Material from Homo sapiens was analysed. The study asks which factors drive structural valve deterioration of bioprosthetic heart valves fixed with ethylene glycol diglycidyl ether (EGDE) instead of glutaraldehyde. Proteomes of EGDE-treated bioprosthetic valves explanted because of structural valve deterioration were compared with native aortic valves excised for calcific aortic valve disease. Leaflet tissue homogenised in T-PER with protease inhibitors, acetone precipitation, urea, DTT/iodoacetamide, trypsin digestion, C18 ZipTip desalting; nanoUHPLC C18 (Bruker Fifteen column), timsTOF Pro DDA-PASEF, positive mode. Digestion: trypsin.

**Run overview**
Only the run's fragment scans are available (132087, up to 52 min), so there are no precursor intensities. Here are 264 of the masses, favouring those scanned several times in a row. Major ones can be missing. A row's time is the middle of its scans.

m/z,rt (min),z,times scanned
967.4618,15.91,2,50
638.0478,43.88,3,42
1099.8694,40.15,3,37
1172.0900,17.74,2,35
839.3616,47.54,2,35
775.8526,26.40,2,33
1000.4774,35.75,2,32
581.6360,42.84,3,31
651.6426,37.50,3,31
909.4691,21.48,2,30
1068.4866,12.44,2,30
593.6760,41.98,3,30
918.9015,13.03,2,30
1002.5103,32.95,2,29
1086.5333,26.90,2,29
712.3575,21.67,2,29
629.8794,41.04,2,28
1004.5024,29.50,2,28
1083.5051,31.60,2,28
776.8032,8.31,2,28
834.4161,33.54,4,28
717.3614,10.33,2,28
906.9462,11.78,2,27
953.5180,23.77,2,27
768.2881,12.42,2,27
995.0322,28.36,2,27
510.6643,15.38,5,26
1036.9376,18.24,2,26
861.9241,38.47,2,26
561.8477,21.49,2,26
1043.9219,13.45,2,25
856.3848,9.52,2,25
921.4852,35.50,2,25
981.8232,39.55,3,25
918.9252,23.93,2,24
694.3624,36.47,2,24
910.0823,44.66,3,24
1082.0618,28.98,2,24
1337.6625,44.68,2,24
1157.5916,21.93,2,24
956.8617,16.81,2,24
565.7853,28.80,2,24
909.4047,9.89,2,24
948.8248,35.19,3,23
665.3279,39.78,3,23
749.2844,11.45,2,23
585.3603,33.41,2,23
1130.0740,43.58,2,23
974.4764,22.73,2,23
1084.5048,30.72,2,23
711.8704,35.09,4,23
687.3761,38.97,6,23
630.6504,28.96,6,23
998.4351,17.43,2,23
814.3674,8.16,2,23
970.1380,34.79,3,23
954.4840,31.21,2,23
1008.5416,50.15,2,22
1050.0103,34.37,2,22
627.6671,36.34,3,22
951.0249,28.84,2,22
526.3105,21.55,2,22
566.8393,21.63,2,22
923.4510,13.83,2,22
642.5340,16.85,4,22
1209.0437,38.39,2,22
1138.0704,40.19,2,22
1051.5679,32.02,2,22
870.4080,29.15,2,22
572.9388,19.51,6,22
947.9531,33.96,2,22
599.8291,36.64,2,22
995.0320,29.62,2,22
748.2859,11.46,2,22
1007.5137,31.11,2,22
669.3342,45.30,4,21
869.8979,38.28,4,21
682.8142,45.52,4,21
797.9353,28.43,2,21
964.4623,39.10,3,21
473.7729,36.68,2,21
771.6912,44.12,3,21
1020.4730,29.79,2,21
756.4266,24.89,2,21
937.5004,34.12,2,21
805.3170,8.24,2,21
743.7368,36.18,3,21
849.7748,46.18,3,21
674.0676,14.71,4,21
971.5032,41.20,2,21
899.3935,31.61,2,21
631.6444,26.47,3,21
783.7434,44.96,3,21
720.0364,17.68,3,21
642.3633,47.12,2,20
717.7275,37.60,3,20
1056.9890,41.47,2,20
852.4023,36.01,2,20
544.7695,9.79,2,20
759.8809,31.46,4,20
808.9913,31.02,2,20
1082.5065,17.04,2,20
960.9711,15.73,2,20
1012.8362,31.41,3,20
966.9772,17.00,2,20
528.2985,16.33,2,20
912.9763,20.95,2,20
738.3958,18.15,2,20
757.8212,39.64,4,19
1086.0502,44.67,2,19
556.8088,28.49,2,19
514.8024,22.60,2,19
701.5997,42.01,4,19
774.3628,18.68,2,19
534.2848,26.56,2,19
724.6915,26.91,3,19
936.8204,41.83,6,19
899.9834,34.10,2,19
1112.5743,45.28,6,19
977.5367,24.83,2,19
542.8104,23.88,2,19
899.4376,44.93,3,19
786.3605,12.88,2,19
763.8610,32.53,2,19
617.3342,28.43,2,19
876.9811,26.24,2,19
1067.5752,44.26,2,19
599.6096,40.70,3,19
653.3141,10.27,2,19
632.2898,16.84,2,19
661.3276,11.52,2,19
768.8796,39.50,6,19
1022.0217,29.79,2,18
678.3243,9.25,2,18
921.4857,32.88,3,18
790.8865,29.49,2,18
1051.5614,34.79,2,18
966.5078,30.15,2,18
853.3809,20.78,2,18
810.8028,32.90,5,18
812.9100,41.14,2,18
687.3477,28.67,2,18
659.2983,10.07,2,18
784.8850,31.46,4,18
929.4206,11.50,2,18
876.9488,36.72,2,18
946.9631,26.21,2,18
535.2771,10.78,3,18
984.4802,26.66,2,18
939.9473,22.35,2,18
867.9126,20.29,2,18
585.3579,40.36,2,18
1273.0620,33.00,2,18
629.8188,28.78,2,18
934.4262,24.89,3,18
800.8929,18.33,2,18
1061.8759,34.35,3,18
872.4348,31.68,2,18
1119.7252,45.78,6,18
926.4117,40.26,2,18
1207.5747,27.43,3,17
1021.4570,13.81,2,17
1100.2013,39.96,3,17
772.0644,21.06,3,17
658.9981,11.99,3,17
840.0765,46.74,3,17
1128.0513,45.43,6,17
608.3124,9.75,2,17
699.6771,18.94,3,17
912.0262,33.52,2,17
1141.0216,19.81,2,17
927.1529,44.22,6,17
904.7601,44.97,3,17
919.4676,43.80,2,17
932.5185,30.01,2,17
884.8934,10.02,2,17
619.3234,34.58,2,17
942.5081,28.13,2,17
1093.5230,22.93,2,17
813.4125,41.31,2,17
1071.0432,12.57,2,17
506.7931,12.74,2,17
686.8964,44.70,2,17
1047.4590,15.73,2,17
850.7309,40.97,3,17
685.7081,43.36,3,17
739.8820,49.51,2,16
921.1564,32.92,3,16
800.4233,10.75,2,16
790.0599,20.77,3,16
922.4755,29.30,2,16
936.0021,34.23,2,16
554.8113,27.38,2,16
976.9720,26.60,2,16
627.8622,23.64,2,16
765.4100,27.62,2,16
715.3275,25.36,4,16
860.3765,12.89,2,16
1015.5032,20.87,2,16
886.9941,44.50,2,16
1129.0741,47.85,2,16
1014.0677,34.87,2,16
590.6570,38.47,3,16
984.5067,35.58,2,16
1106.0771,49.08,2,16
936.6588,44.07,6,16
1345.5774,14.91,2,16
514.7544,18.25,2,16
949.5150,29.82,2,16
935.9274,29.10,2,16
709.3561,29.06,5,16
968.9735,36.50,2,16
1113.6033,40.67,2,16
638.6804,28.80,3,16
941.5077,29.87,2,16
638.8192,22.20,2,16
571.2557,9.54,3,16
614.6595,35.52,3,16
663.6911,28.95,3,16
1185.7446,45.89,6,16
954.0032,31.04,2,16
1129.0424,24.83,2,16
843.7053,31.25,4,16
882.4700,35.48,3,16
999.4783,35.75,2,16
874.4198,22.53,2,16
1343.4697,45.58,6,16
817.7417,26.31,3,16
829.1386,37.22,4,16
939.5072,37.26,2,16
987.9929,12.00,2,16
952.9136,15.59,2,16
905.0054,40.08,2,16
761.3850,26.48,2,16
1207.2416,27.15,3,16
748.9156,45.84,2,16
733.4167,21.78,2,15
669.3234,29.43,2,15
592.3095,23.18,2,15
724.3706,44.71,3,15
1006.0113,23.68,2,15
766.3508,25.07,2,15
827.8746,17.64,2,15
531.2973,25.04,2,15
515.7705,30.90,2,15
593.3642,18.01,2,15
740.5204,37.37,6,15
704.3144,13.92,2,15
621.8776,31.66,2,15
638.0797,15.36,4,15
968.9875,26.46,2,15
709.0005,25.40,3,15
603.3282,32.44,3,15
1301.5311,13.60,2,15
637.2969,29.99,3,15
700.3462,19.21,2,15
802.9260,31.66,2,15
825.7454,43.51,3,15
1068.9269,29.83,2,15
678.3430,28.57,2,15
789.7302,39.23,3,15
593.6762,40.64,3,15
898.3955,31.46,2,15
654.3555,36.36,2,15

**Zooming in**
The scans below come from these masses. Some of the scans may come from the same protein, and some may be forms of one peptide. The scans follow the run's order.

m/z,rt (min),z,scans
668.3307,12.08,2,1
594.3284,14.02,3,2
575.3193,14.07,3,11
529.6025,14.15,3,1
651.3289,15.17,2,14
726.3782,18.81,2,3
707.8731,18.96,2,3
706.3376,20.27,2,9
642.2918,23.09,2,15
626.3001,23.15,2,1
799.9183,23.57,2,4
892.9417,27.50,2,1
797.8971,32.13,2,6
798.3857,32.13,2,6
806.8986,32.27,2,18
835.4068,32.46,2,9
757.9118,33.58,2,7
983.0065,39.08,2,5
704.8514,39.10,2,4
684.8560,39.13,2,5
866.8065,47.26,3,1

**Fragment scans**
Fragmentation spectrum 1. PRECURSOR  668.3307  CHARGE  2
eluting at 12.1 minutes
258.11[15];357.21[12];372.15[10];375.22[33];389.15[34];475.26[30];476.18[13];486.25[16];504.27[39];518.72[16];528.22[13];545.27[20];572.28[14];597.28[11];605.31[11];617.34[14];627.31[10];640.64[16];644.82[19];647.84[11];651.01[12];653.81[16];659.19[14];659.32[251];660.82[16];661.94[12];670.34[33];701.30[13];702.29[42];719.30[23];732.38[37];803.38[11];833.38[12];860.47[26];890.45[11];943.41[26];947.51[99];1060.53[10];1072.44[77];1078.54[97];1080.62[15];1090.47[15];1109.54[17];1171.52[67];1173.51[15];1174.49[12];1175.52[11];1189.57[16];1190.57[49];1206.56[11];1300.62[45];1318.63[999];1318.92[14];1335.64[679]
Peak identities: 375.22 [y3], 504.27 [y4], 617.34 [y5], 732.38 [y6], 860.47 [y7], 947.51 [y8], 1078.54 [y9], 258.11 [b2], 389.15 [b3], 476.18 [b4], 719.30 [b6], 1090.47 [b9], 357.21 [y3-H2O], 486.25 [y4-H2O], 1060.53 [y9-H2O], 1189.57 [y10-H2O], 1190.57 [y10-NH3], 701.30 [b6-H2O], 702.29 [b6-NH3], 943.41 [b8-H2O], 1171.52 [b10-H2O], 659.32 [p-H2O++], 1335.64 [p]
Peptide call: QEMSKDLEEVK
Estimated confidence: highly likely
Competing matches: none in contention
From: Apolipoprotein A-I (APOA1, P02647)

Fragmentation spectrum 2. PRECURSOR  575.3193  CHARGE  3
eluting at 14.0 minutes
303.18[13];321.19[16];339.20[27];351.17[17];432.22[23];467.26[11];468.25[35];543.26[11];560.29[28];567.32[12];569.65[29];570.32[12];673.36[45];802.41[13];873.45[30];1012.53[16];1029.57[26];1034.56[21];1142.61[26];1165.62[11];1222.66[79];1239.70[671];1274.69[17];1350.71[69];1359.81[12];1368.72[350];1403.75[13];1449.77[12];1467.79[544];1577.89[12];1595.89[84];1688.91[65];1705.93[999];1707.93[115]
Peak identities: 303.18 [y3], 432.22 [y4], 560.29 [y5], 673.36 [y6], 802.41 [y7], 873.45 [y8], 1142.61 [y10], 1239.70 [y11], 1368.72 [y12], 1467.79 [y13], 1595.89 [y14], 543.26 [y5-NH3], 1012.53 [y9-NH3], 1222.66 [y11-NH3], 1350.71 [y12-H2O], 1449.77 [y13-H2O], 1577.89 [y14-H2O], 339.20 [b3-NH3], 467.26 [b4-H2O], 468.25 [b4-NH3], 1034.56 [b9-NH3], 1403.75 [b12-H2O], 569.65 [p-NH3+++], 567.32 [int. PLRAE]
Peptide call: QKVEPLRAELQEGAR
Estimated confidence: almost certain
Competing matches: none in contention
From: Apolipoprotein A-I (APOA1, P02647)

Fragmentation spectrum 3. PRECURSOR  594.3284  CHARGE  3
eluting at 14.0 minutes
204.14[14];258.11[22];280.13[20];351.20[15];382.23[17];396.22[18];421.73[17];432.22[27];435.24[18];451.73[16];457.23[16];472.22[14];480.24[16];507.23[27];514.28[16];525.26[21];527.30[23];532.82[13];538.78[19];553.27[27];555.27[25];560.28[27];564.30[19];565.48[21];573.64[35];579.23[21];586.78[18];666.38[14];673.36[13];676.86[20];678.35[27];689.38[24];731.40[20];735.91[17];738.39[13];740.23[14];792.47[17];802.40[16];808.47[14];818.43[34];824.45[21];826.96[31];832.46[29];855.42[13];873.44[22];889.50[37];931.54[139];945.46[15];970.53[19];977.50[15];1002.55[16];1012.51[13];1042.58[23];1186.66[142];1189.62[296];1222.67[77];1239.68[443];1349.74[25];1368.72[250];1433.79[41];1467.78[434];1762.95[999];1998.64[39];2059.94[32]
Against scan 2, this peptide measures about 57.03 Da heavier. Shared peaks include scan 2's y4, y5, y6, y7, y8, y11, y12 and y13.
Peak identities: 432.22 [y4], 560.28 [y5], 673.36 [y6], 802.40 [y7], 873.44 [y8], 1239.68 [y11], 1368.72 [y12], 1467.78 [y13], 826.96 [y14++], 1349.74 [b11], 855.42 [y8-H2O], 1012.51 [y9-NH3], 1222.67 [y11-NH3], 818.43 [y14-NH3++], 396.22 [b3-NH3], 525.26 [b4-NH3], 666.38 [b11-H2O++], 731.40 [b12-NH3++], 258.11 [int. EGA]
Peptide call: QK(cam)VEPLRAELQEGAR
Estimated confidence: more likely than not
Competing matches: (cam)-QKVEPLRAELQEGAR - less likely
Localization is not certain.
From: Apolipoprotein A-I (APOA1, P02647)

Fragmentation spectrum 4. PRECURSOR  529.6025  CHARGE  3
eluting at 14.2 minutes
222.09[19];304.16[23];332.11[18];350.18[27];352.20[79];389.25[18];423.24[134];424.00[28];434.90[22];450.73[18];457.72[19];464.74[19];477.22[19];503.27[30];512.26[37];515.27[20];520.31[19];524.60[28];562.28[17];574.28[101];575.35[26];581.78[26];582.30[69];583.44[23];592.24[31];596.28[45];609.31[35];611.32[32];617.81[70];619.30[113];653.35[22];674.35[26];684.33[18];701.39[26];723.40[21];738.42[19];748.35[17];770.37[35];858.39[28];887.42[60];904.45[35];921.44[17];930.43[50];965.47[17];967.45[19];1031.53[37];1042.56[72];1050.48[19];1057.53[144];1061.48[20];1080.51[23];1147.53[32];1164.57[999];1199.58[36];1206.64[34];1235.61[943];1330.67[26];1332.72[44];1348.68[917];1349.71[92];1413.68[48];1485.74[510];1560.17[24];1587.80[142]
Peak identities: 304.16 [y2], 904.45 [y7], 1164.57 [y9], 1235.61 [y10], 1348.68 [y11], 1485.74 [y12], 352.20 [b3], 423.24 [b4], 770.37 [b7], 887.42 [y7-NH3], 1050.48 [y8-NH3], 1147.53 [y9-NH3], 574.28 [y9-NH3++], 1330.67 [y11-H2O]
Peptide call: THLAPYSDELRQ(deam)R
Estimated confidence: almost certain
Competing matches: none in contention
From: Apolipoprotein A-I (APOA1, P02647)

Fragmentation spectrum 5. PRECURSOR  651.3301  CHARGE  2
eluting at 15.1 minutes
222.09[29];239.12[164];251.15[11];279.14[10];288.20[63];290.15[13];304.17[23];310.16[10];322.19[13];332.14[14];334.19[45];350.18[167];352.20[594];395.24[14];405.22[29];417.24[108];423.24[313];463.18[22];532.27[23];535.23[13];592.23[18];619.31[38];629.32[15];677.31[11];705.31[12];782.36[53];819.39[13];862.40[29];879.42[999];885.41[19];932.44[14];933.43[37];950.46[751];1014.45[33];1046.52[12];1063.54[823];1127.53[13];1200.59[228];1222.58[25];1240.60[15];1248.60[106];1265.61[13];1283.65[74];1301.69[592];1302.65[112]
Against scan 4, this peptide measures about 285.14 Da lighter. Recurring here: scan 4's b3 and b4. Moved by the same mass: that scan's y7 to 619.31 (y5 here), y9 to 879.42 (y7 here), y10 to 950.46 (y8 here), y11 to 1063.54 (y9 here), y12 to 1200.59 (y10 here).
Peak identities: 288.20 [y2], 417.24 [y3], 532.27 [y4], 619.31 [y5], 310.16 [y5++], 782.36 [y6], 879.42 [y7], 950.46 [y8], 1063.54 [y9], 1200.59 [y10], 239.12 [b2], 352.20 [b3], 423.24 [b4], 885.41 [b8], 1014.45 [b9], 1127.53 [b10], 862.40 [y7-NH3], 932.44 [y8-H2O], 933.43 [y8-NH3], 1046.52 [y9-NH3], 334.19 [b3-H2O], 405.22 [b4-H2O], 395.24 [a4], 322.19 [int. HLA], 463.18 [int. PYSD], 592.23 [int. PYSDE], 705.31 [int. PYSDEL]
Peptide call: THLAPYSDELR
Estimated confidence: almost certain
Competing matches: none in contention
From: Apolipoprotein A-I (APOA1, P02647)

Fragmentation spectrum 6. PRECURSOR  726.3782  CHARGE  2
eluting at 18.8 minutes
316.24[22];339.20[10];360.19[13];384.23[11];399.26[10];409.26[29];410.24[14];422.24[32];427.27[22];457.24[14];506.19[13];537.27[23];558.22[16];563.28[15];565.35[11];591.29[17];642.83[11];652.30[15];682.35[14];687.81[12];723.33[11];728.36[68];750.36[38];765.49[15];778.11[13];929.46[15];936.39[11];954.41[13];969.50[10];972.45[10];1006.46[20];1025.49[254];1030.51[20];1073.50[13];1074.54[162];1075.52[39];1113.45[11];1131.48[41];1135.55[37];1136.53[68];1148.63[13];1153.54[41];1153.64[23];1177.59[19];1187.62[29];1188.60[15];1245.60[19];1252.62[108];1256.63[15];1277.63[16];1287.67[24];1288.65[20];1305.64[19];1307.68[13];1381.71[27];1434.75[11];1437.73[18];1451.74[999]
Peak identities: 422.24 [y3], 537.27 [y4], 652.30 [y5], 1025.49 [y8], 1153.54 [y9], 1252.62 [y10], 427.27 [b4], 1030.51 [b9], 1177.59 [b10], 1305.64 [b11], 1135.55 [y9-H2O], 1136.53 [y9-NH3], 682.35 [y11-NH3++], 409.26 [b4-H2O], 410.24 [b4-NH3], 506.19 [int. DDFQ]
Peptide call: AKVQPYLDDFQK
Estimated confidence: almost certain
Competing matches: none in contention
From: Apolipoprotein A-I (APOA1, P02647)

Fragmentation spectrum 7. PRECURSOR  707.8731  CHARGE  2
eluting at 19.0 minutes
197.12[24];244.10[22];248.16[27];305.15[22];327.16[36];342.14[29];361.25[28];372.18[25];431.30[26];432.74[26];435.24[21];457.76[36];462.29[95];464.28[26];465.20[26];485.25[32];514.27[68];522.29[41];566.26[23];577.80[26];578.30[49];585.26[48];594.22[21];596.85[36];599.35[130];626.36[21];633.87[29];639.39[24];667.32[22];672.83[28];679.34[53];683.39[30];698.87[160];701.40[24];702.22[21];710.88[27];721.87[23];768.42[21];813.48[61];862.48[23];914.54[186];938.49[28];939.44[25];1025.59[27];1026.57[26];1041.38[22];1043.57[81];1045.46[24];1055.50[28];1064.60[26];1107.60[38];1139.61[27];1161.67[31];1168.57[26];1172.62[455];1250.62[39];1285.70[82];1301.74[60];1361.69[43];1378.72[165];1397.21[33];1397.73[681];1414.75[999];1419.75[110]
Peak identities: 248.16 [y2], 361.25 [y3], 462.29 [y4], 599.35 [y5], 813.48 [y7], 914.54 [y8], 457.76 [y8++], 1043.57 [y9], 522.29 [y9++], 1172.62 [y10], 1285.70 [y11], 372.18 [b3], 577.80 [y10-H2O++], 578.30 [y10-NH3++], 1250.62 [b11-H2O], 698.87 [p-H2O++], 1414.75 [p]
Peptide call: ELEETLTHTITK
Estimated confidence: almost certain
Competing matches: none in contention
From: Kininogen-1 (KNG1, P01042)

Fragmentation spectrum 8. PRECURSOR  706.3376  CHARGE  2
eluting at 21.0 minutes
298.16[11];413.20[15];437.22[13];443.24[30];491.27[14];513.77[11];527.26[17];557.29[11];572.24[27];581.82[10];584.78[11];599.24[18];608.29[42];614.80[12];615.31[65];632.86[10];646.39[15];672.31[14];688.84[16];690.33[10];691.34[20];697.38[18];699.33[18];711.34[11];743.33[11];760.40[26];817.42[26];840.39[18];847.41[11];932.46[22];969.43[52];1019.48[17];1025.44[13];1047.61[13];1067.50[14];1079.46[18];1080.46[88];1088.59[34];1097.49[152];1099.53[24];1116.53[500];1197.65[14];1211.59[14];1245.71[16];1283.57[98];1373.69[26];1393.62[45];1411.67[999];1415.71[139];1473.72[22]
Peak identities: 711.34 [y5], 840.39 [y6], 969.43 [y7], 1097.49 [y8], 1283.57 [y9], 443.24 [b3], 1079.46 [y8-H2O], 1080.46 [y8-NH3], 298.16 [b2-NH3]
Peptide call: KWQEEMELYR
Estimated confidence: almost certain
Competing matches: none in contention
From: Apolipoprotein A-I (APOA1, P02647)

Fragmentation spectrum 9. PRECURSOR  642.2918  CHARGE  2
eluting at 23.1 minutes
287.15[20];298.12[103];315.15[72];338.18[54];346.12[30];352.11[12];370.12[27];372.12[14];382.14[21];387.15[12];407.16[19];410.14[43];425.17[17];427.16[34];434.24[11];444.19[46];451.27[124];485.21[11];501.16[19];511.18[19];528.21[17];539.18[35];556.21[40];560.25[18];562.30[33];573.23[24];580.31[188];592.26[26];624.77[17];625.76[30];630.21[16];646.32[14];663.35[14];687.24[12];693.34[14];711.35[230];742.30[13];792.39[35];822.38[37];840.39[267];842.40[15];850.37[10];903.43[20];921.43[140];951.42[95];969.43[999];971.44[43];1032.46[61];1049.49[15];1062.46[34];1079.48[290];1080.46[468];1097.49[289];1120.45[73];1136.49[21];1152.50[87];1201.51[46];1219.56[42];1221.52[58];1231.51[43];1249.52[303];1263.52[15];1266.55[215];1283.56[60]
Against scan 8, this peptide measures about 128.09 Da lighter. Shared peaks include that scan's y5, y6, y7 and y8. Shifted by that mass: that scan's b3 to 315.15 (b2 here).
Peak identities: 338.18 [y2], 451.27 [y3], 580.31 [y4], 711.35 [y5], 840.39 [y6], 969.43 [y7], 1097.49 [y8], 315.15 [b2], 444.19 [b3], 573.23 [b4], 434.24 [y3-NH3], 562.30 [y4-H2O], 693.34 [y5-H2O], 822.38 [y6-H2O], 951.42 [y7-H2O], 1079.48 [y8-H2O], 1080.46 [y8-NH3], 298.12 [b2-NH3], 427.16 [b3-NH3], 556.21 [b4-NH3], 287.15 [a2], 387.15 [int. QEE]
Peptide call: WQEEMELYR
Estimated confidence: almost certain
Competing matches: none in contention
From: Apolipoprotein A-I (APOA1, P02647)

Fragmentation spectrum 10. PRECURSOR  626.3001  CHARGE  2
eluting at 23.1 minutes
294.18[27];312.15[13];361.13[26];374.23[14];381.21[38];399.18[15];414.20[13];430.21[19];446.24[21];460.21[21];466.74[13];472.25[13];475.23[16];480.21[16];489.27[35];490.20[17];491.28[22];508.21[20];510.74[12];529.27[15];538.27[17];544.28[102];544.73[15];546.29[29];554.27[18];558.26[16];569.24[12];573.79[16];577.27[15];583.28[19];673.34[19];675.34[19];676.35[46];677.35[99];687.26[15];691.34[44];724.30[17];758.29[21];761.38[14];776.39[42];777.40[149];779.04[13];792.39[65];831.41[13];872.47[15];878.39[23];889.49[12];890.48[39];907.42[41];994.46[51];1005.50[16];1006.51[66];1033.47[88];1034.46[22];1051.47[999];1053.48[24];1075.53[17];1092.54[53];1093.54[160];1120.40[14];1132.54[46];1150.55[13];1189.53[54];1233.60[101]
Peak identities: 294.18 [y2], 381.21 [y3], 544.28 [y4], 691.34 [y5], 792.39 [y6], 907.42 [y7], 994.46 [y8], 1051.47 [y9], 1150.55 [y10], 460.21 [b5], 673.34 [y5-H2O], 1033.47 [y9-H2O], 1034.46 [y9-NH3], 1132.54 [y10-H2O]
Peptide call: TVGSDTFYSFK
Estimated confidence: almost certain
Competing matches: none in contention
From: Kininogen-1 (KNG1, P01042)

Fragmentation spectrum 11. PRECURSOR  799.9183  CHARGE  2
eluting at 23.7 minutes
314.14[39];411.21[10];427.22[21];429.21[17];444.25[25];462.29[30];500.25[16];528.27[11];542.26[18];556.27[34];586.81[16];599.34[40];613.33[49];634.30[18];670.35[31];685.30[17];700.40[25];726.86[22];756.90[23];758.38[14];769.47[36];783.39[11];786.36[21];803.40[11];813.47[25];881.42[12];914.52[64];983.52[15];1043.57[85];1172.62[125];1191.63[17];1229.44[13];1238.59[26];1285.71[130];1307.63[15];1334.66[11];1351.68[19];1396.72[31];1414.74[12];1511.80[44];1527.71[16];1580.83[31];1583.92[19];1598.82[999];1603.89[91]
Relative to scan 7, the neutral mass is about 184.09 Da heavier. Recurring here: scan 7's y4, y5, y7, y8, y9, y10 and y11. Moved by the same mass: that scan's b3 to 556.27 (b5 here).
Peak identities: 462.29 [y4], 599.34 [y5], 700.40 [y6], 813.47 [y7], 914.52 [y8], 1043.57 [y9], 1172.62 [y10], 586.81 [y10++], 1285.71 [y11], 1414.74 [y12], 1511.80 [y13], 314.14 [b3], 427.22 [b4], 556.27 [b5], 685.30 [b6], 786.36 [b7], 1238.59 [b11], 1351.68 [b12], 726.86 [b13++], 1396.72 [y12-H2O], 881.42 [b8-H2O], 528.27 [a5], 1598.82 [p]
Peptide call: SPELEETLTHTITK
Estimated confidence: almost certain
Competing matches: none in contention
From: Kininogen-1 (KNG1, P01042)

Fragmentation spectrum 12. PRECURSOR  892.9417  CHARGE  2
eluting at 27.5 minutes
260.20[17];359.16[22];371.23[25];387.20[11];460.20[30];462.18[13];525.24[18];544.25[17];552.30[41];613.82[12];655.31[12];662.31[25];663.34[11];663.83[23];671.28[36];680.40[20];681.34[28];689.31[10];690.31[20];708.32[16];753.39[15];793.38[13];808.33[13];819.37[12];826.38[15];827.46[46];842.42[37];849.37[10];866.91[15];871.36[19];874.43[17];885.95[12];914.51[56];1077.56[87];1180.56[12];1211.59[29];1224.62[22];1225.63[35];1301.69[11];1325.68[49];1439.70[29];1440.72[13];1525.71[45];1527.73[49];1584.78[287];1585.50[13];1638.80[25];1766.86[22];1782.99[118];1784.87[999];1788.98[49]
Compared with scan 10, the neutral mass is about 533.28 Da heavier. Recurring here: scan 10's b5. Moved by the same mass: scan 10's y2 to 827.46 (y6 here), y3 to 914.51 (y7 here), y4 to 1077.56 (y8 here), y5 to 1224.62 (y9 here), y6 to 1325.68 (y10 here).
Peak identities: 260.20 [y2], 552.30 [y4], 680.40 [y5], 827.46 [y6], 914.51 [y7], 1077.56 [y8], 1224.62 [y9], 1325.68 [y10], 663.34 [y10++], 1440.72 [y11], 1527.73 [y12], 1584.78 [y13], 842.42 [y14++], 460.20 [b5], 708.32 [b7], 1525.71 [b13], 1638.80 [b14], 371.23 [y3-H2O], 690.31 [b7-H2O], 1784.87 [p], 359.16 [int. VGSD]
Peptide call: TVGSDTFYSFKYEIK
Estimated confidence: almost certain
Competing matches: none in contention
From: Kininogen-1 (KNG1, P01042)

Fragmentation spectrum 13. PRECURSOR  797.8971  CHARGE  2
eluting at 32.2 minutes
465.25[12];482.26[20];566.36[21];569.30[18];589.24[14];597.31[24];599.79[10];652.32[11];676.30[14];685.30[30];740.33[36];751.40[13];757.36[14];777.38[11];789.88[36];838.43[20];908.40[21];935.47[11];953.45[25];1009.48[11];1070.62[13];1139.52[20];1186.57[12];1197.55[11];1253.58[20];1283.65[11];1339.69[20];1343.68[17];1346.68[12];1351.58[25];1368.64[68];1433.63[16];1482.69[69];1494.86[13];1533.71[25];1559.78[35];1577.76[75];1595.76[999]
Peak identities: 482.26 [y4], 569.30 [y5], 652.32 [y6], 751.40 [y7], 838.43 [y8], 953.45 [y9], 1139.52 [y10], 1253.58 [y11], 757.36 [b6], 1351.58 [y12-NH3], 676.30 [y12-NH3++], 740.33 [b6-NH3], 1009.48 [b9-NH3], 1197.55 [b11-NH3]
Peptide call: LLDNWDSVT(-h2o)STFSK
Estimated confidence: less likely
Competing matches: none in contention
From: Apolipoprotein A-I (APOA1, P02647), if the peptide is right

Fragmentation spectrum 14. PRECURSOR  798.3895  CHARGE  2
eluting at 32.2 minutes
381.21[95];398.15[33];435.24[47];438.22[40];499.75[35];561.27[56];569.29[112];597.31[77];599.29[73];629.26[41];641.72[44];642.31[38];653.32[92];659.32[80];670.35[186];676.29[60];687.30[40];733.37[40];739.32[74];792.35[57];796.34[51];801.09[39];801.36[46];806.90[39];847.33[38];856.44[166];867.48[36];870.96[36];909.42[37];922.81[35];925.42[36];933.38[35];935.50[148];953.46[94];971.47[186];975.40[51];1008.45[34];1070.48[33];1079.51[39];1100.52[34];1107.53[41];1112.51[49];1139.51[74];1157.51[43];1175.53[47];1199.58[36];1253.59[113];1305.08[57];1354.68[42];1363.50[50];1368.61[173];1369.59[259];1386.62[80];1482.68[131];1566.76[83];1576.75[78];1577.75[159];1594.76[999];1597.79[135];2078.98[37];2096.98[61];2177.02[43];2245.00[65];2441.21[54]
Peak identities: 381.21 [y3], 569.29 [y5], 670.35 [y6], 856.44 [y8], 971.47 [y9], 1369.59 [y12], 1482.68 [y13], 653.32 [y6-NH3], 953.46 [y9-H2O], 1139.51 [y10-H2O], 676.29 [y12-H2O++]
Peptide call: LLDN(-nh3)WDSVTSTFSK
Estimated confidence: less likely
Competing matches: none in contention
From: Apolipoprotein A-I (APOA1, P02647), if the peptide is right

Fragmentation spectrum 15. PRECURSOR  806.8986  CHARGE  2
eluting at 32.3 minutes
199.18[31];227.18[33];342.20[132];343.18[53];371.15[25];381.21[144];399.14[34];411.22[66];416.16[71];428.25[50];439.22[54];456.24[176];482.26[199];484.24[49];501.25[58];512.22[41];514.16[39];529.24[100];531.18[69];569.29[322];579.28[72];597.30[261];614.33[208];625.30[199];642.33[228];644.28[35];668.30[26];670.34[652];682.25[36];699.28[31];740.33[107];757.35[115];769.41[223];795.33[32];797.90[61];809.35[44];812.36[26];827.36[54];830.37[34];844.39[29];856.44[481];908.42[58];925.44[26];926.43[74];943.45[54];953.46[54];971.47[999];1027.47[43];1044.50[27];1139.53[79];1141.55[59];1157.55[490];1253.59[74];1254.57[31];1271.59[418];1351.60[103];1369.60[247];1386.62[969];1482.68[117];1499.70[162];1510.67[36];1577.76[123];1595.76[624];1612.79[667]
Peak identities: 381.21 [y3], 482.26 [y4], 569.29 [y5], 670.34 [y6], 769.41 [y7], 856.44 [y8], 971.47 [y9], 1157.55 [y10], 579.28 [y10++], 1271.59 [y11], 1386.62 [y12], 1499.70 [y13], 227.18 [b2], 342.20 [b3], 456.24 [b4], 642.33 [b5], 757.35 [b6], 844.39 [b7], 943.45 [b8], 1044.50 [b9], 953.46 [y9-H2O], 1253.59 [y11-H2O], 1254.57 [y11-NH3], 1369.60 [y12-NH3], 1482.68 [y13-NH3], 439.22 [b4-NH3], 625.30 [b5-NH3], 740.33 [b6-NH3], 827.36 [b7-NH3], 925.44 [b8-H2O], 926.43 [b8-NH3], 1027.47 [b9-NH3], 199.18 [a2], 428.25 [a4], 614.33 [a5], 797.90 [p-H2O++], 1612.79 [p], 416.16 [int. DNW], 529.24 [int. LDNW], 531.18 [int. DNWD]
Peptide call: LLDNWDSVTSTFSK
Estimated confidence: almost certain
Competing matches: none in contention
From: Apolipoprotein A-I (APOA1, P02647)

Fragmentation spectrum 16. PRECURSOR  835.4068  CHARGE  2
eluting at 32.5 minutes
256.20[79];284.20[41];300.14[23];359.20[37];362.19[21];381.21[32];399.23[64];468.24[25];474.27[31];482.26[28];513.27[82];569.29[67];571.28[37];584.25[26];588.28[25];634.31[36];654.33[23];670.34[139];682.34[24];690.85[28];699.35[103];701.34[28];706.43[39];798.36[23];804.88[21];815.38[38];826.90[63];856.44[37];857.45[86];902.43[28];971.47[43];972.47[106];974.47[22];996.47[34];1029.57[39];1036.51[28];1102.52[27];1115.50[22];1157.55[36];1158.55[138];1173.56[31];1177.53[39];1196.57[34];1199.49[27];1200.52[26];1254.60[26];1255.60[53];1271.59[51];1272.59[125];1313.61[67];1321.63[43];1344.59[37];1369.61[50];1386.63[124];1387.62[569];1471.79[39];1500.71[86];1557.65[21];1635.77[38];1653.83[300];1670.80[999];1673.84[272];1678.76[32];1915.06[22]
Compared with scan 15, the neutral mass is about 57.02 Da heavier. Shared peaks include that scan's y4, y5, y6, y8, y9, y10, y11 and y12. Shifted by that mass: that scan's b2 to 284.20, b3 to 399.23, b4 to 513.27, b5 to 699.35.
Peak identities: 381.21 [y3], 482.26 [y4], 569.29 [y5], 670.34 [y6], 856.44 [y8], 971.47 [y9], 1157.55 [y10], 1271.59 [y11], 1386.63 [y12], 284.20 [b2], 399.23 [b3], 513.27 [b4], 699.35 [b5], 256.20 [a2], 826.90 [p-NH3++]
Peptide call: (cam)-LLDNWDSVTSTFSK
Estimated confidence: more likely than not
Competing matches: none in contention
From: Apolipoprotein A-I (APOA1, P02647), if the peptide is right

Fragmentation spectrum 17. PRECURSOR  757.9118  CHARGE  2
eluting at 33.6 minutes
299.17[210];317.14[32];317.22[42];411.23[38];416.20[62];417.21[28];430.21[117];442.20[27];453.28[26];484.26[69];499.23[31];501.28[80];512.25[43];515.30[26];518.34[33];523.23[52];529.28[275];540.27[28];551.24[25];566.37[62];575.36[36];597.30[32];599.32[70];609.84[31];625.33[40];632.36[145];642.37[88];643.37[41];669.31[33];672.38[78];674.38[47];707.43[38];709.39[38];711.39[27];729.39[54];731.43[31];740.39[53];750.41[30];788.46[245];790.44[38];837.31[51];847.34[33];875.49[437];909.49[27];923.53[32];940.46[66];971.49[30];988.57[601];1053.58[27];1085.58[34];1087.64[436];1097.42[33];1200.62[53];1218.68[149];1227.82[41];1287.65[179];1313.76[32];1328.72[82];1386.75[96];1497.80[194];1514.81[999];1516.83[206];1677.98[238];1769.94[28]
Peak identities: 540.27 [y4], 669.31 [y5], 940.46 [y8], 1200.62 [y10], 1287.65 [y11], 575.36 [b5], 625.33 [b11-H2O++], 1514.81 [p]
Peptide call: KVSFLSALEEYTK
Estimated confidence: about even
Competing matches: none in contention
From: Apolipoprotein A-I (APOA1, P02647), if the peptide is right

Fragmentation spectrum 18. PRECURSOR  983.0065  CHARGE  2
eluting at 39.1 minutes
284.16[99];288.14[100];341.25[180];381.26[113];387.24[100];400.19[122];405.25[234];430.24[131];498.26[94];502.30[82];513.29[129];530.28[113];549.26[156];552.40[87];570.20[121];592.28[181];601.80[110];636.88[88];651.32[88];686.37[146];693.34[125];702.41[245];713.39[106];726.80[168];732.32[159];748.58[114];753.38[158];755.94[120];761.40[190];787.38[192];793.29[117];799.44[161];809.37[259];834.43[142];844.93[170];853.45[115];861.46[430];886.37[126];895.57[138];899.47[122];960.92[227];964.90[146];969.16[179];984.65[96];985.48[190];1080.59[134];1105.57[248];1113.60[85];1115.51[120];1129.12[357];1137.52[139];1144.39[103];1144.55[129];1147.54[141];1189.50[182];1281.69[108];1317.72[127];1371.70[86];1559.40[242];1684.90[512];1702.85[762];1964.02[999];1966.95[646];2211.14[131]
Peak identities: 651.32 [y6], 861.46 [y8], 405.25 [b3], 502.30 [b4], 702.41 [b6], 1371.70 [b12], 686.37 [b12++], 1702.85 [b15], 387.24 [b3-H2O], 799.44 [b7-NH3], 899.47 [b16-H2O++]
Peptide call: KIYPTVNC(cam)QPLGMISLM
Estimated confidence: more likely than not
Competing matches: none in contention
From: Kininogen-1 (KNG1, P01042), if the peptide is right

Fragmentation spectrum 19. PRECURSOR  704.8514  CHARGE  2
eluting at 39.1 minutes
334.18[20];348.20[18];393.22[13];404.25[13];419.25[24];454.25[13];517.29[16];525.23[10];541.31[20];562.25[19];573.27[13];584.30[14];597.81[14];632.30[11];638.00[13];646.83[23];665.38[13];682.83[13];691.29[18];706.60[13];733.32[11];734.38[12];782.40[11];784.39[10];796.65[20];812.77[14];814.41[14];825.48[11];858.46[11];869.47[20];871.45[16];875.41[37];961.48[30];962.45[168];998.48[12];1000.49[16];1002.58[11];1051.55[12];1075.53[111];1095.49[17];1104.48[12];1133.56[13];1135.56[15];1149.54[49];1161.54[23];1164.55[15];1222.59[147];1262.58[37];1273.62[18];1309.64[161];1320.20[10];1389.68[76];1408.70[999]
Peak identities: 562.25 [y4], 691.29 [y5], 875.41 [y7], 962.45 [y8], 1075.53 [y9], 1222.59 [y10], 1309.64 [y11], 334.18 [b3], 998.48 [b9], 1161.54 [b10], 1262.58 [b11], 393.22 [y3-H2O], 1408.70 [p]
Peptide call: VSFLSALEEYTK + a sodium ion in place of a proton (+21.982 Da) (site open)
Estimated confidence: highly likely
Competing matches: none in contention
From: Apolipoprotein A-I (APOA1, P02647)

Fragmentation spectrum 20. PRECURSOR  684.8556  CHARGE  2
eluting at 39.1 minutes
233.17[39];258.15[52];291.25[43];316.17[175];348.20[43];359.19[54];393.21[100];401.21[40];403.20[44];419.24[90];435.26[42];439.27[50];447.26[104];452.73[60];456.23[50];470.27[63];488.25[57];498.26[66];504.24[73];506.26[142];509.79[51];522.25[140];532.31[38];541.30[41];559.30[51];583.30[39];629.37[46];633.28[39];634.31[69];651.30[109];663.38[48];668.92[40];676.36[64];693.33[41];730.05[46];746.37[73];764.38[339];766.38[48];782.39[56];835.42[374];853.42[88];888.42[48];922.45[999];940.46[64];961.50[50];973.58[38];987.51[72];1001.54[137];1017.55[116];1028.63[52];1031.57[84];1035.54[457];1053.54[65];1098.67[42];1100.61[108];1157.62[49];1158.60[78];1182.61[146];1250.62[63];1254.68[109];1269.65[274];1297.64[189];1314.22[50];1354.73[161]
Peak identities: none made
Peptide call: no peptide assigned

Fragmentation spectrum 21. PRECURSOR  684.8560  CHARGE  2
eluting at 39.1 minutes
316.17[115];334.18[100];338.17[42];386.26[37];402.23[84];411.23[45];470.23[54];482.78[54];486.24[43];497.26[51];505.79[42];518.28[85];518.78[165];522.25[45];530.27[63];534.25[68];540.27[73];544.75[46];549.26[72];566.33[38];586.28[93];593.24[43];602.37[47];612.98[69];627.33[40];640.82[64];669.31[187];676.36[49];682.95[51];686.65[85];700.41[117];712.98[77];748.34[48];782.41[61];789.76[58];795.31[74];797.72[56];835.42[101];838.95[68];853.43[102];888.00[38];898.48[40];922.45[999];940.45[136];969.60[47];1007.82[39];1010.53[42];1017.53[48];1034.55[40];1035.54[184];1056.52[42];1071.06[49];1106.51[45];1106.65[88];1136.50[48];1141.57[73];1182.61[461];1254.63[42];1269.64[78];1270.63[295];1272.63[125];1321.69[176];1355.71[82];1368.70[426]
Peak identities: none made
Peptide call: no reliable match

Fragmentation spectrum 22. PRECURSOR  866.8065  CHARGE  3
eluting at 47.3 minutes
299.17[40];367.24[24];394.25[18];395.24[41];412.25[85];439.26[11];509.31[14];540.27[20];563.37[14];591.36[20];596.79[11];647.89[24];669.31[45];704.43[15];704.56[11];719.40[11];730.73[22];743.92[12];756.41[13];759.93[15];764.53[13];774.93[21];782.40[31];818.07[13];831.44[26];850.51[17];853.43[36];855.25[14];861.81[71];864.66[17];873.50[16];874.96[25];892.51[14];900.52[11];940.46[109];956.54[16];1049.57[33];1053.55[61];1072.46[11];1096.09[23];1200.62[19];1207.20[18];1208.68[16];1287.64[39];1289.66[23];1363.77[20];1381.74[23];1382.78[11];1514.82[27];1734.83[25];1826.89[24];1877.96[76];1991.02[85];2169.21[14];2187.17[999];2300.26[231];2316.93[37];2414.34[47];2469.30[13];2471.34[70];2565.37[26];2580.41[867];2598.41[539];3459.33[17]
Peak identities: 540.27 [y4], 669.31 [y5], 782.40 [y6], 853.43 [y7], 940.46 [y8], 1053.55 [y9], 1200.62 [y10], 1287.64 [y11], 1514.82 [y13], 831.44 [y14++], 874.96 [y15++], 1877.96 [y16], 1991.02 [y17], 2187.17 [y19], 2300.26 [y20], 299.17 [b3], 412.25 [b4], 509.31 [b5], 850.51 [b8], 873.50 [b16++], 394.25 [b4-H2O], 591.36 [b6-NH3], 704.43 [b7-NH3], 900.52 [b17-NH3++], 2598.41 [p], 439.26 [int. PVLE]
Peptide call: QGLLPVLESFKVSFLSALEEYTK
Estimated confidence: almost certain
Competing matches: none in contention
From: Apolipoprotein A-I (APOA1, P02647)

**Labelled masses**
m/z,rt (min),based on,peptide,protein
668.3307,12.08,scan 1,QEMSKDLEEVK,APOA1
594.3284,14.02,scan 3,QK(cam)VEPLRAELQEGAR (site uncertain),APOA1
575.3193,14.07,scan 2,QKVEPLRAELQEGAR,APOA1
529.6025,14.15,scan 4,THLAPYSDELRQ(deam)R,APOA1
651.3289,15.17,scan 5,THLAPYSDELR,APOA1
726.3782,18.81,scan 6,AKVQPYLDDFQK,APOA1
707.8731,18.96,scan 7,ELEETLTHTITK,KNG1
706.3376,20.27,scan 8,KWQEEMELYR,APOA1
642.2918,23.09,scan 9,WQEEMELYR,APOA1
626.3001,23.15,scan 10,TVGSDTFYSFK,KNG1
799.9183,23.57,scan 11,SPELEETLTHTITK,KNG1
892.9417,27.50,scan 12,TVGSDTFYSFKYEIK,KNG1
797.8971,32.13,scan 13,LLDNWDSVT(-h2o)STFSK (only a guess),"APOA1, if the peptide is right"
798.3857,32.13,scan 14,LLDN(-nh3)WDSVTSTFSK (only a guess),"APOA1, if the peptide is right"
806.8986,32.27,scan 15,LLDNWDSVTSTFSK,APOA1
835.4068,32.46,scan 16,(cam)-LLDNWDSVTSTFSK (uncertain),"APOA1, if the peptide is right"
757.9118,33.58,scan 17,KVSFLSALEEYTK (uncertain),"APOA1, if the peptide is right"
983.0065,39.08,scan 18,KIYPTVNC(cam)QPLGMISLM (uncertain),"KNG1, if the peptide is right"
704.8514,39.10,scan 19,VSFLSALEEYTK with a sodium ion in place of a proton (+21.982 Da); the site is not settled,APOA1
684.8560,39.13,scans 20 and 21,unlabelled,-
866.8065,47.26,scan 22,QGLLPVLESFKVSFLSALEEYTK,APOA1

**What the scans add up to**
- Scans 1, 2, 3, 4, 5, 6, 8, 9, 15, 19 and 22: 10 peptides of Apolipoprotein A-I (APOA1, P02647). These scans cover residues 70-83, 108-155, 185-197 and 240-262 of its 267 residues. Scans 13, 14, 16 and 17 may belong here too.
- Scans 7, 10, 11 and 12: 4 peptides of Kininogen-1 (KNG1, P01042). These scans cover residues 65-79 and 275-288 of its 644 residues. Scan 18 may belong here too.